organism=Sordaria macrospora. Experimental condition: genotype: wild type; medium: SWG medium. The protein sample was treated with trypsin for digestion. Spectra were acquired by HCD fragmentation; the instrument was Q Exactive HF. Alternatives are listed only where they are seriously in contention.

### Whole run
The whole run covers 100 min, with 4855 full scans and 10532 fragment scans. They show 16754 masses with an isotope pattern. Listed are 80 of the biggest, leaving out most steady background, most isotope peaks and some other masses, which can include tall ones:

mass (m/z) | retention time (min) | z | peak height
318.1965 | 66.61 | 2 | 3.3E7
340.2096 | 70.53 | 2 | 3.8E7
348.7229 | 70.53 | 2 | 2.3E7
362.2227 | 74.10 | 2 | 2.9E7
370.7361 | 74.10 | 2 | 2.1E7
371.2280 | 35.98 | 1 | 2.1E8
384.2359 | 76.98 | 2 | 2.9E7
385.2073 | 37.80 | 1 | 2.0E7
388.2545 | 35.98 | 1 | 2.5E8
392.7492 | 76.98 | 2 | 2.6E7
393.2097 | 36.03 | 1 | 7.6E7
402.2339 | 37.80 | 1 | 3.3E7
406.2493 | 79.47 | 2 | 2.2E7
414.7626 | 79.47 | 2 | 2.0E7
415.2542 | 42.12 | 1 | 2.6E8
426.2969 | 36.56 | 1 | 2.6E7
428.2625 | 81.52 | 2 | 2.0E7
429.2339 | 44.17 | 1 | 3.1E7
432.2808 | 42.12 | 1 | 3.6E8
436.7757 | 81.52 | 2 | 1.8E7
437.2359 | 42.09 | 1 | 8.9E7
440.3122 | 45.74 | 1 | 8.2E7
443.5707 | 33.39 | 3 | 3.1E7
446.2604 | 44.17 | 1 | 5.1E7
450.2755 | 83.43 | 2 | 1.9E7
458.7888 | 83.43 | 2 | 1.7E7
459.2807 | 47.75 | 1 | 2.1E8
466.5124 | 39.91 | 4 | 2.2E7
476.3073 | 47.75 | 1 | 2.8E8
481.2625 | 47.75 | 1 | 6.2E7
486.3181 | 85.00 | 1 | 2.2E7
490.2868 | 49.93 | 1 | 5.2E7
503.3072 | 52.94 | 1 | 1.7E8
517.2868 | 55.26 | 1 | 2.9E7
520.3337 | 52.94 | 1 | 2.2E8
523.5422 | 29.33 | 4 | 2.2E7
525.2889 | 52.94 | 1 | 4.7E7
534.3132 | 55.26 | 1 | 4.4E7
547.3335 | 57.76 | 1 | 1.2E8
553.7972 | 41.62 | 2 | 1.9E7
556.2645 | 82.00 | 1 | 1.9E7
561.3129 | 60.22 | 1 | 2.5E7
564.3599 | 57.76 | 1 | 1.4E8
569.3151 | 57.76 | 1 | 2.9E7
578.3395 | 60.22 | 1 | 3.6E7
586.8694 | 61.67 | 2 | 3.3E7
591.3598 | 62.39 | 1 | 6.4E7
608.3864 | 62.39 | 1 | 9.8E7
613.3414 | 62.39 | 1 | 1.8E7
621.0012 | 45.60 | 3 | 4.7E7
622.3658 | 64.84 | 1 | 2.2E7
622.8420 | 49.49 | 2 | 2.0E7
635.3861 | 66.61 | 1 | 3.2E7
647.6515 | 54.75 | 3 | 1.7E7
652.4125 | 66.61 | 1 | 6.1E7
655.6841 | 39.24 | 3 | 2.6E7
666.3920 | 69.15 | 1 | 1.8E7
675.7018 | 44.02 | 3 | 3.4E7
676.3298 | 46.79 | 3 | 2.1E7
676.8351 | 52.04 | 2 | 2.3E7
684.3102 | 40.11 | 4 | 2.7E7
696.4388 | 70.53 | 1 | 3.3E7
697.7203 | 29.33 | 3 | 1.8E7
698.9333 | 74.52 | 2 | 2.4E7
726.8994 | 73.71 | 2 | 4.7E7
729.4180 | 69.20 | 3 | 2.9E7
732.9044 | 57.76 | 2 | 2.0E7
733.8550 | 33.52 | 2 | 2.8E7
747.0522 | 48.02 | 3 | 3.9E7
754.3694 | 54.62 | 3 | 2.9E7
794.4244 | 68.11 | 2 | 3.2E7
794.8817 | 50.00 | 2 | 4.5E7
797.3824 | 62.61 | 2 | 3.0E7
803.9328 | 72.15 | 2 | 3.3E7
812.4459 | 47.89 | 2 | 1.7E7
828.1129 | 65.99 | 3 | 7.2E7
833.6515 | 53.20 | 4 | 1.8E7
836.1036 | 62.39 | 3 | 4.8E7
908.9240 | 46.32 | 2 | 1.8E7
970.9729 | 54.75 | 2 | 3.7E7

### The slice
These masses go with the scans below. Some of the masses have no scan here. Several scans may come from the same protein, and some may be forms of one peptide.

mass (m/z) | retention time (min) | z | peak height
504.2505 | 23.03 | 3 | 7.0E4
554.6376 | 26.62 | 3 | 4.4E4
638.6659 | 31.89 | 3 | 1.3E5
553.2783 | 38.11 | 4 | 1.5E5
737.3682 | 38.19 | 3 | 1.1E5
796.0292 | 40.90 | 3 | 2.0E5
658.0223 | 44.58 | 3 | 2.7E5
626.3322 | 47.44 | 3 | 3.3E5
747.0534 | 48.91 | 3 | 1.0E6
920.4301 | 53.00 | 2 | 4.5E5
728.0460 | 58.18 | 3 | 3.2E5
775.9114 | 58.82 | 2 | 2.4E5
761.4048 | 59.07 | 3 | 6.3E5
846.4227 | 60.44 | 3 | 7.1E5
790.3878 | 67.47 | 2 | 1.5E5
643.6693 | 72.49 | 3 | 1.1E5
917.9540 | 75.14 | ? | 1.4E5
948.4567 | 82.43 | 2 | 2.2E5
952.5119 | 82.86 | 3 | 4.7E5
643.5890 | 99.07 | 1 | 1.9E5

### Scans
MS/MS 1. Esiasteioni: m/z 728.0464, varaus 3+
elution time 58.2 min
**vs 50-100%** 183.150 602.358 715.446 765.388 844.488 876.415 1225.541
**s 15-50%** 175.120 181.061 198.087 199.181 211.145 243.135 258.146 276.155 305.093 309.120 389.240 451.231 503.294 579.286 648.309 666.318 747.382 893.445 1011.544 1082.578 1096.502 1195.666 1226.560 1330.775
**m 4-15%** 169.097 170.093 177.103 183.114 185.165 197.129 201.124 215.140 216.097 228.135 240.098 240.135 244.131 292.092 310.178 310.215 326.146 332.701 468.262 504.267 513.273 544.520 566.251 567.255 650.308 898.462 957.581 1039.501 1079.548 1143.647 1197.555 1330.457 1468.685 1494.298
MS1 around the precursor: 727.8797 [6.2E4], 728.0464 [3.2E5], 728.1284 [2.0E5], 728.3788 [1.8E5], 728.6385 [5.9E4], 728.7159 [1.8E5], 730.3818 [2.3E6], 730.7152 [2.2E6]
Identified fragments: y1 +R 175.120; y4 +NTL 503.294; y5 +V 602.358; y6 +L 715.446; y7 +E 844.488; y8 +I 957.581; y10 +GE 1143.647; b4 513.273; b6 +FS 747.382; b7 +E 876.415; b8 +Y 1039.501; b9 +G 1096.502; b10 +E 1225.541; a10 1197.555
Possible peptides:
1. LRQDFSEYGEIELVNTLR 99%

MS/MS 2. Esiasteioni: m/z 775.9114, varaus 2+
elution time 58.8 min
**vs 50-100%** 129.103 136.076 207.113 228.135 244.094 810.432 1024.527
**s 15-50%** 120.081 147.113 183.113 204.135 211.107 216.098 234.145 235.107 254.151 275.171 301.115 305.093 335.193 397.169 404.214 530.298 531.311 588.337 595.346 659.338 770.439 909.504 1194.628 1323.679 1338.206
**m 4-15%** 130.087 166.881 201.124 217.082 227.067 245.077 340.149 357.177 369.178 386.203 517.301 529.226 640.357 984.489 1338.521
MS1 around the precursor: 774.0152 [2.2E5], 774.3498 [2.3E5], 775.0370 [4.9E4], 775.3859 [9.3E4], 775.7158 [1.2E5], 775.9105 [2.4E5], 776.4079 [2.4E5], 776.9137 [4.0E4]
Identified fragments: y1 +K 147.113; y2 +S 234.145; y3 +T 335.193; y5 +FL 595.346; y7 +SQ 810.432; y8 +V 909.504; y9 +D 1024.527; y11 +GL 1194.628; y12 +E 1323.679; b2 +IN 228.135; b3 +E 357.177; y1-H2O 129.103; y1-NH3 130.087; b2-NH3 211.107; b3-NH3 340.149; b4-NH3 397.169; internal NEG 301.115; Imm-F 120.081
Possible peptides:
1. INEGLDVSQFLTSK 99%

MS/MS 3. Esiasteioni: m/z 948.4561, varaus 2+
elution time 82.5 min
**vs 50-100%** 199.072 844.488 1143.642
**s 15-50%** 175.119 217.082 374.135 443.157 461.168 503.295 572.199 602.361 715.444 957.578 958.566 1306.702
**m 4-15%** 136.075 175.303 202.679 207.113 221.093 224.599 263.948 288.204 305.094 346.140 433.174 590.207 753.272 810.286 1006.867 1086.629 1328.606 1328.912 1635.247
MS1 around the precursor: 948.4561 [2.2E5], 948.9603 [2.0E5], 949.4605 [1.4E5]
Relative to scan 1, the neutral mass is about 286.22 Da lighter. Recurring here: that scan's y1, y4, y5, y6, y7, y8 and y10. Shifted by that mass: scan 1's b6 to 461.168 (b4 here), b7 to 590.207 (b5 here), b8 to 753.272 (b6 here), b9 to 810.286 (b7 here).
Identified fragments: y1 +R 175.119; y2 +L 288.204; y4 +NT 503.295; y5 +V 602.361; y6 +L 715.444; y7 +E 844.488; y8 +I 957.578; y9 +E 1086.629; y10 +G 1143.642; y11 +Y 1306.702; b3 +[-17.0265]-QDF 374.135; b4 +S 461.168; b5 +E 590.207; b6 +Y 753.272; b7 +G 810.286; b4-H2O 443.157; b5-H2O 572.199; a2 199.072; a3 346.140; a4 433.174; internal SE 217.082; internal YG 221.093; Imm-Y 136.075
Possible peptides:
1. [-17.0265]-QDFSEYGEIELVNTLR 99%

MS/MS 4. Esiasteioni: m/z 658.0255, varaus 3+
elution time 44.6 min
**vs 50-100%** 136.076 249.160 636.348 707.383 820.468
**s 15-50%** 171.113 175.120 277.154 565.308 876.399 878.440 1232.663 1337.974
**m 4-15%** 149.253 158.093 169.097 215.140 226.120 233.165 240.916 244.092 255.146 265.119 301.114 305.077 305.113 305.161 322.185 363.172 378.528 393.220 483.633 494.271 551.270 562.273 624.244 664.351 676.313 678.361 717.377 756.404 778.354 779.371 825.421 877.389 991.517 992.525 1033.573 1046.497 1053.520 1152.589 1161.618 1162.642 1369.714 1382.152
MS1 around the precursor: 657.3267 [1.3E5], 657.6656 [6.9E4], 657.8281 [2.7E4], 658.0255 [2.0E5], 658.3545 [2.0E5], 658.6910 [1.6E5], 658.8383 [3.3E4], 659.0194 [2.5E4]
Identified fragments: y1 +R 175.120; y2 +F 322.185; y3 +A 393.220; y4 +T 494.271; y5 +A 565.308; y6 +A 636.348; y7 +A 707.383; y8 +L 820.468; y10 +NV 1033.573; y11 +Q 1161.618; y12 +A 1232.663; y13 +H 1369.714; b2 +IY 277.154; b9 1053.520; b10 +V 1152.589; y1-NH3 158.093; y2-NH3 305.161; a2 249.160; internal PQ 226.120; internal YT 265.119; internal PQHAQ 562.273; internal PQHAQN 676.313; Imm-Y 136.076
Possible peptides:
1. IYTPQHAQNVLAAATAFR 90%

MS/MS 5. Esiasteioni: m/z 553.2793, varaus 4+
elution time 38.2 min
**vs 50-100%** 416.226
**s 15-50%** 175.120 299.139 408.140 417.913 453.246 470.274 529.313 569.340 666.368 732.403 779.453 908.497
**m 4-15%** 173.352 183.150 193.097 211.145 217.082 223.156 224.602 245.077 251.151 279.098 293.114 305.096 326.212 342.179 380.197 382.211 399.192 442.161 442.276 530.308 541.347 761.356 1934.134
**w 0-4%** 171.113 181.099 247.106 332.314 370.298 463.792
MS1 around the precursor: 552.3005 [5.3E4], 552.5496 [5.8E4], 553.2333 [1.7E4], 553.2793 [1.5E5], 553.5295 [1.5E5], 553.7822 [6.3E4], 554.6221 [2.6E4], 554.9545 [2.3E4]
Identified fragments: y1 +R 175.120; y4 +PSG 416.226; y5 +L 529.313; y6 +H 666.368; y7 +L 779.453; y8 +E 908.497; b5 470.274; b6 +V 569.340; b7 +Y 732.403; b4-NH3 382.211; b5-NH3 453.246; a5 442.276; a6 541.347; internal AV 171.113; internal LP-CO 183.150; internal LP 211.145; internal DE-CO 217.082; internal LH-CO 223.156; internal DE 245.077; internal LH 251.151; internal YD 279.098; internal EY 293.114; internal GVNA 342.179; internal YDE 408.140; internal YYD 442.161
Possible peptides:
1. KGVNAVYYDEYELHLPSGR 99%

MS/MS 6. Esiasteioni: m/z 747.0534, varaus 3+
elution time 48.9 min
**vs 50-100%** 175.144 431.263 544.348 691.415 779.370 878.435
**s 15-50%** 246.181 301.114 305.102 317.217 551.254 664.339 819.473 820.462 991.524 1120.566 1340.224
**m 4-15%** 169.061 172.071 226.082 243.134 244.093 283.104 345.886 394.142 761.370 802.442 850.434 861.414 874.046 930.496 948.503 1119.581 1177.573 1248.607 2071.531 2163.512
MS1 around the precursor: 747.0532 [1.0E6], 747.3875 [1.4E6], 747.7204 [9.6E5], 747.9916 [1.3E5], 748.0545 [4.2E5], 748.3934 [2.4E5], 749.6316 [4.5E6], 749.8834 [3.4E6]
Identified fragments: y7 878.435; y9 +LQ[+0.9840] 1120.566; b11 1119.581; y7-NH3 861.414
Possible peptides:
1. AAPSVDAKIHELQ[+0.9840]M[+15.9949]DLERAK 45%
2. AAPSVDAKIHELQM[+15.9949]DLERAK picked at isotope +1 5%

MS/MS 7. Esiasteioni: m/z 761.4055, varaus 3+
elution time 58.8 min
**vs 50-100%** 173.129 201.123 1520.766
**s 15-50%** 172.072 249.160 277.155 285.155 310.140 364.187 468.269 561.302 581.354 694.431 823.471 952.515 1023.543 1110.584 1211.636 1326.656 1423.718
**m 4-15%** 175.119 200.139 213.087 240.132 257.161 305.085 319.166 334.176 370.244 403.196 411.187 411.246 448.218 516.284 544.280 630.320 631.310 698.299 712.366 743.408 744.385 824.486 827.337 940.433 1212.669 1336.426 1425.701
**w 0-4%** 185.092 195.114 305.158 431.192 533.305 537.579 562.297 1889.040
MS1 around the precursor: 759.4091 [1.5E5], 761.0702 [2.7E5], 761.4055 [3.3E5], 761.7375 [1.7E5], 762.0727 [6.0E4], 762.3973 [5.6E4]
Identified fragments: y1 +R 175.119; y3 +HV 411.246; y4 +G 468.269; y5 +L 581.354; y6 +I 694.431; y7 +E 823.471; y8 +E 952.515; y9 +A 1023.543; y10 +S 1110.584; y11 +T 1211.636; y12 +D 1326.656; y13 +P 1423.718; y13++ 712.366; y14 +P 1520.766; b2 +TV 201.123; b3 +Y 364.187; y2-NH3 257.161; b5-H2O 516.284; b6-H2O 630.320; b6-NH3 631.310; b7-H2O 743.408; b7-NH3 744.385; a2 173.129; internal GN 172.072; internal PD-CO 185.092; internal PP 195.114; internal PD 213.087; internal YL-CO 249.160; internal YL 277.155; internal LGN 285.155; internal PPD 310.140; internal YLG 334.176; internal PPDT 411.187; internal YLGN 448.218
Possible peptides:
1. TVYLGNIPPDTSAEEILGHVR picked at isotope +1 99%

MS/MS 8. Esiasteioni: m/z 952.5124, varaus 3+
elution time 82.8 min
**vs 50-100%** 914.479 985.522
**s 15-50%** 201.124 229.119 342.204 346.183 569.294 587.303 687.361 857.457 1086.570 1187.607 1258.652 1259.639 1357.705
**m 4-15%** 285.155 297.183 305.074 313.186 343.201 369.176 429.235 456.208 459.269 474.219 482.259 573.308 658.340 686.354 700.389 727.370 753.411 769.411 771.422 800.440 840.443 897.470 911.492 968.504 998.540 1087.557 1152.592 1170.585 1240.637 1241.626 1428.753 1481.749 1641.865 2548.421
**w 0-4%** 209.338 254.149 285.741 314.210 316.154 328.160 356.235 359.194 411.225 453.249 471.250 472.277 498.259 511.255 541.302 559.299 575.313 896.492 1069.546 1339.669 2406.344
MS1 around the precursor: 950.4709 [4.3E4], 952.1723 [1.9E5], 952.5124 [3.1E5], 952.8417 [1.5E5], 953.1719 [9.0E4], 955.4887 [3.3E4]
Identified fragments: y3 +GNR 346.183; y4 +L 459.269; y5 +N 573.308; y6 +N 687.361; y7 +L 800.440; y8 +G 857.457; y9 +G 914.479; y10 +A 985.522; y11 +T 1086.570; y12 +T 1187.607; y13 +A 1258.652; y14 +V 1357.705; y15 +A 1428.753; y18 +AAA 1641.865; b2 +DL 229.119; b3 +I 342.204; b4 +S 429.235; b6 +SA 587.303; b7 +L 700.389; b8 +A 771.422; y8-NH3 840.443; y10-NH3 968.504; y11-NH3 1069.546; y12-NH3 1170.585; y13-H2O 1240.637; y13-NH3 1241.626; b4-H2O 411.225; b5-H2O 498.259; b6-H2O 569.294; b8-H2O 753.411; a2 201.124; a3 314.210; internal GLN 285.155; internal LAQ 313.186; internal AQQ 328.160; internal ISSA 359.194
Possible peptides:
1. DLISSALAQQSVAAAAVATTAGGLNNLGNR picked at isotope +1 75%
2. DLISSALAQQ[+0.9840]SVAAAAVATTAGGLNNLGNR 15%
3. DLISSALAQ[+0.9840]QSVAAAAVATTAGGLNNLGNR 10%

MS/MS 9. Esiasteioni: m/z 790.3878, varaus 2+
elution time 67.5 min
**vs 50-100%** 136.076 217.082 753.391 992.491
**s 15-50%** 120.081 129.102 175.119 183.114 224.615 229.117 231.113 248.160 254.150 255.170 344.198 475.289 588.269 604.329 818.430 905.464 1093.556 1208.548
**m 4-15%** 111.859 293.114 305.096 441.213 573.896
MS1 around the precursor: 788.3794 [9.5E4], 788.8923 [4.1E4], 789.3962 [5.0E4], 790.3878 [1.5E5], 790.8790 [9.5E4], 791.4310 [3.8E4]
Identified fragments: y2 +TK 248.160; y4 +NL 475.289; y5 +E 604.329; y7 +DV 818.430; y8 +S 905.464; y9 +S 992.491; y10 +T 1093.556; y11 +D 1208.548; b5 588.269; y1-H2O 129.102; a2 231.113; a3 344.198; internal DT 217.082; internal LD 229.117; Imm-F 120.081
Possible peptides:
1. [-17.0265]-QFLDTSSDVENLTK 90%

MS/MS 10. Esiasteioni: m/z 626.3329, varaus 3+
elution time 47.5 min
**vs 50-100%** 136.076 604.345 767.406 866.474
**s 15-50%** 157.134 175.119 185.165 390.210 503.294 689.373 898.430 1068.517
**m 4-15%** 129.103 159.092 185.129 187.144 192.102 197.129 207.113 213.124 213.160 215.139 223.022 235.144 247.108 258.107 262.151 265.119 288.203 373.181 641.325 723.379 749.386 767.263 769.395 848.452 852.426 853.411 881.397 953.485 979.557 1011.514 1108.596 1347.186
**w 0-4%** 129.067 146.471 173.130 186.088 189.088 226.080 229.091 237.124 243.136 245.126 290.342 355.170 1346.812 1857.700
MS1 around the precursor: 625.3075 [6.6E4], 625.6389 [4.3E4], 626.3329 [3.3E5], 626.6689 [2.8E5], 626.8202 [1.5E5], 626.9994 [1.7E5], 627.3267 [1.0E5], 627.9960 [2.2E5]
Identified fragments: y1 +R 175.119; y2 +S 262.151; y3 +Q 390.210; y4 +L 503.294; y5 +T 604.345; y6 +Y 767.406; y7 +V 866.474; y8 +I 979.557; y9 +E 1108.596; b2 +VL 213.160; b6 641.325; b8 +QE 898.430; b9 +I 1011.514; y2-NH3 245.126; y3-NH3 373.181; b8-NH3 881.397; a2 185.165; internal LA-CO 157.134; internal LA 185.129; internal AN 186.088; internal TL-CO 187.144; internal TL-H2O 197.129; internal TL 215.139; internal YT-CO 237.124; internal EI 243.136; internal YT-H2O 247.108; internal EQ 258.107; internal YT 265.119; Imm-Y 136.076
Possible peptides:
1. VLANNEQEIVYTLQSR 99%

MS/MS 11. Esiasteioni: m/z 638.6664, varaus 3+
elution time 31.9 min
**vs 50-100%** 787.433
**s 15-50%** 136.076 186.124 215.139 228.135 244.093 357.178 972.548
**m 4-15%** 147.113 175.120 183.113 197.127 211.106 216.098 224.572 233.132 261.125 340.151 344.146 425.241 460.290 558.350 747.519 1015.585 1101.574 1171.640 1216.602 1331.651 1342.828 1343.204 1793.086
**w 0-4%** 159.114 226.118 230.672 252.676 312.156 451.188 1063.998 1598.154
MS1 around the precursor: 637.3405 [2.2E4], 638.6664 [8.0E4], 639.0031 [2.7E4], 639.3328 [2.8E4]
Identified fragments: y1 +R 175.120; y4 +AIT 460.290; y7 +PTE 787.433; y9 +GK 972.548; y12 +DDE 1331.651; b2 +IN 228.135; b3 +E 357.178; y3-H2O++ 186.124; b2-NH3 211.106; b3-NH3 340.151; internal IT 215.139; internal NE-CO 216.098; internal NE 244.093; internal LDD 344.146
Possible peptides:
1. INELLDDEGKPTEAITR 99%

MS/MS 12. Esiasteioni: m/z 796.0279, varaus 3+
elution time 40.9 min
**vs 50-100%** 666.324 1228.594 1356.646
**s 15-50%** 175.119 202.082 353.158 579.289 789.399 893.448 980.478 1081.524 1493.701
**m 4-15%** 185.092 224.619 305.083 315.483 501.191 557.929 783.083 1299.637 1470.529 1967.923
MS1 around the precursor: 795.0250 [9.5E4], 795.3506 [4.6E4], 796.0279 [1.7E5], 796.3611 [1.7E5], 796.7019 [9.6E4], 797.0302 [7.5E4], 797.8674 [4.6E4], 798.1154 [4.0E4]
Identified fragments: y1 +R 175.119; y5 579.289; y6 +S 666.324; y8 +NI 893.448; y9 +S 980.478; y10 +T 1081.524; y11 +F 1228.594; y12 +A 1299.637; y13 +G 1356.646; y14 +H 1493.701; b2 +PS 185.092; b5 +NSD 501.191; internal SN 202.082; internal SHGA 353.158
Possible peptides:
1. PSNSDTGFSHGAFTSNISGFAER 99%

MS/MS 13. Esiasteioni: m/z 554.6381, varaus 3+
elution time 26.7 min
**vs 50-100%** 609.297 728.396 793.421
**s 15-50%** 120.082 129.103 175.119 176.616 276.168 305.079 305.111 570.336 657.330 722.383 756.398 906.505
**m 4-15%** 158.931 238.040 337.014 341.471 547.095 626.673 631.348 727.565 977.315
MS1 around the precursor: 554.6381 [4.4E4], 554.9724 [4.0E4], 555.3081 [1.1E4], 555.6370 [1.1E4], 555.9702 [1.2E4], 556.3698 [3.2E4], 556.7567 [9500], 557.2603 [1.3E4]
Identified fragments: y1 +R 175.119; y2 +T 276.168; y5 +GFE 609.297; y6 +I 722.383; y7 +A 793.421; y8 +I 906.505; b5 657.330; b6 +V 756.398; Imm-F 120.082
Possible peptides:
1. KREENVIAIGFETR 99%

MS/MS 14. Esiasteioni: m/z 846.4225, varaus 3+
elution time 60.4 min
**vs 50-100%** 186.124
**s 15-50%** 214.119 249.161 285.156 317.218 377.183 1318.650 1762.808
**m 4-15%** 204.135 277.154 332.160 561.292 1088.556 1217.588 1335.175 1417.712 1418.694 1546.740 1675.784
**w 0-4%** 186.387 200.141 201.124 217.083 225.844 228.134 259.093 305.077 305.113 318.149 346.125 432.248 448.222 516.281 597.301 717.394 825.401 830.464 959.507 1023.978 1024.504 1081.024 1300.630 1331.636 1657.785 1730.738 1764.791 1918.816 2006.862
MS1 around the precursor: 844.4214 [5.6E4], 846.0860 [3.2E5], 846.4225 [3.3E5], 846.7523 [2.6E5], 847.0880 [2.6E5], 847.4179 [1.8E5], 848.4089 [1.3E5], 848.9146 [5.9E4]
Identified fragments: y2 +GK 204.135; y3 +L 317.218; y4 +D 432.248; y5 +E 561.292; y6 +R 717.394; y7 +L 830.464; y8 +E 959.507; y9 +E 1088.556; y10 +E 1217.588; y11 +T 1318.650; y12 +V 1417.712; y13 +E 1546.740; y14 +E 1675.784; y15 +S 1762.808; y18++ +GNL 1023.978; b2 +NV 214.119; b3 +Y 377.183; y11-H2O 1300.630; y14-H2O 1657.785; a2 186.124; internal NL-CO 200.141; internal LS 201.124; internal SE 217.083; internal NL 228.134; internal YL-CO 249.161; internal EE 259.093; internal YL 277.154; internal LGN 285.156; internal SEE 346.125; internal YLGN 448.222
Possible peptides:
1. NVYLGNLSEEVTEEELREDLGK picked at isotope +1 95%

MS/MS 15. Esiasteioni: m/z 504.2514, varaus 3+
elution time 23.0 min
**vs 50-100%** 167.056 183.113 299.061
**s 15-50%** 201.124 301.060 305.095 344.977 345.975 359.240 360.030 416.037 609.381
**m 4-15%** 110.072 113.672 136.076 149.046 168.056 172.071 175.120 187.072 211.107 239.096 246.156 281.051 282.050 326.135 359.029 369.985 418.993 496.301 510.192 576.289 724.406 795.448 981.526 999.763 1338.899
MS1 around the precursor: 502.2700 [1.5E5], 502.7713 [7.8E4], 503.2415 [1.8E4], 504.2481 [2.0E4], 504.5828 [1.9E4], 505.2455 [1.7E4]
Identified fragments: y1 +R 175.120; y2 +A 246.156; y3 +I 359.240; y4 +H 496.301; y5 +L 609.381; y6 +D 724.406; y7 +A 795.448; y9 +DA 981.526; b2-H2O 211.107; b3-H2O 326.135; a2 201.124; Imm-H 110.072
Possible peptides:
1. EVDGQDAADLHIAR picked at isotope +1 99%

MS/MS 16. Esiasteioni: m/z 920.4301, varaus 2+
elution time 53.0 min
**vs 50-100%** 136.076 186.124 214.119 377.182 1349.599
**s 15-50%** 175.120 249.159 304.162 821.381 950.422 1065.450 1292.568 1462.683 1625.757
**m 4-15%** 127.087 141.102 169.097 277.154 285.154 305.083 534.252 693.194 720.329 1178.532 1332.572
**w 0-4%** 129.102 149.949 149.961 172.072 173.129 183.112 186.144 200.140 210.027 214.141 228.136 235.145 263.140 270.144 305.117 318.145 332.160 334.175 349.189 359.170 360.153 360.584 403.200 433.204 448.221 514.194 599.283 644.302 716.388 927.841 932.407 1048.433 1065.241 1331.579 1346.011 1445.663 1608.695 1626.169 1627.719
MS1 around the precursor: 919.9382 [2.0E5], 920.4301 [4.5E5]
Identified fragments: y1 +R 175.120; y2 +E 304.162; y3 +E 433.204; y4 +T 534.252; y5 +W 720.329; y6 +T 821.381; y7 +E 950.422; y8 +D 1065.450; y9 +L 1178.532; y10 +N 1292.568; y11 +G 1349.599; y12 +I 1462.683; y13 +Y 1625.757; b2 +NV 214.119; b3 +Y 377.182; y7-H2O 932.407; y8-NH3 1048.433; y11-H2O 1331.579; y11-NH3 1332.572; y12-NH3 1445.663; b3-H2O 359.170; b3-NH3 360.153; b6-NH3 644.302; a2 186.124; a3 349.189; internal GN 172.072; internal NL-CO 200.140; internal NL 228.136; internal VY-CO 235.145; internal YI-CO 249.159; internal VY 263.140; internal YI 277.154; internal IGN 285.154; internal YIG 334.175; internal YIGN 448.221; Imm-Y 136.076
Possible peptides:
1. NVYIGNLDETWTEER picked at isotope +1 99%

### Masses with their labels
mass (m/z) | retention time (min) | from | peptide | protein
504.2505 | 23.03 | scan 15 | EVDGQDAADLHIAR picked at isotope +1 | Uncharacterized protein (A0A8S8ZVT0)
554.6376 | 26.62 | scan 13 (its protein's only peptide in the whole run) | KREENVIAIGFETR | Protein SSH4 (A0A8S8ZRV3) (rests on one peptide)
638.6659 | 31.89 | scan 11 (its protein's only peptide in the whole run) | INELLDDEGKPTEAITR | Phosphoketolase (A0A8S8ZI24) (rests on one peptide)
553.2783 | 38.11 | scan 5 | KGVNAVYYDEYELHLPSGR | C2H2-type domain-containing protein (A0A8S8ZZ38)
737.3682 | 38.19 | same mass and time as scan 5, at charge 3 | KGVNAVYYDEYELHLPSGR | C2H2-type domain-containing protein (A0A8S8ZZ38)
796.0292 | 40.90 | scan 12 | PSNSDTGFSHGAFTSNISGFAER | RRM domain-containing protein (A0A8S9A3Z8)
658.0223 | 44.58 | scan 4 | IYTPQHAQNVLAAATAFR | Nucleoporin NUP82 (A0A8S8ZLS3)
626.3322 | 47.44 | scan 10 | VLANNEQEIVYTLQSR | Uncharacterized protein (A0A8S8ZVT0)
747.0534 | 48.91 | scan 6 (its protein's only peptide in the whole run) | AAPSVDAKIHELQ[+0.9840]M[+15.9949]DLERAK (only a guess) | Uncharacterized protein (A0A8S8ZQZ4), if the peptide is right (rests on one peptide)
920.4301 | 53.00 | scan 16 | NVYIGNLDETWTEER picked at isotope +1 | RRM domain-containing protein (A0A8S9A3Z8)
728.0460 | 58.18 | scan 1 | LRQDFSEYGEIELVNTLR | RRM domain-containing protein (A0A8S9A3Z8)
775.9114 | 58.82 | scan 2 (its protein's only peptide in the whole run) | INEGLDVSQFLTSK | Serine/threonine-protein phosphatase 2A activator (A0A8S8ZVF7) (rests on one peptide)
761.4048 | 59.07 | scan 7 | TVYLGNIPPDTSAEEILGHVR picked at isotope +1 | RRM domain-containing protein (A0A8S9A3Z8)
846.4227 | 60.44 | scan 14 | NVYLGNLSEEVTEEELREDLGK picked at isotope +1 | RRM domain-containing protein (A0A8S9A3Z8)
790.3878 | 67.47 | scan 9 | [-17.0265]-QFLDTSSDVENLTK | Uncharacterized protein (A0A8S8ZVT0)
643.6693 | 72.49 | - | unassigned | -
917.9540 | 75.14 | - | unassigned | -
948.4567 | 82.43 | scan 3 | [-17.0265]-QDFSEYGEIELVNTLR | RRM domain-containing protein (A0A8S9A3Z8)
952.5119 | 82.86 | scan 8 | DLISSALAQQSVAAAAVATTAGGLNNLGNR picked at isotope +1 (uncertain) | RRM domain-containing protein (A0A8S9A3Z8)
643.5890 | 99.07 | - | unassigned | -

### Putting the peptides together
- Scans 1, 3, 7, 8, 12, 14 and 16: 7 peptides of RRM domain-containing protein (SMACR_08880, A0A8S9A3Z8). These scans cover residues 29-51, 207-227, 298-319, 402-431 and 523-555 of its 813 residues.
- Scans 9, 10 and 15: 3 peptides of Uncharacterized protein (SMACR_02309, A0A8S8ZVT0). These scans cover residues 164-177, 366-381 and 529-542 of its 819 residues.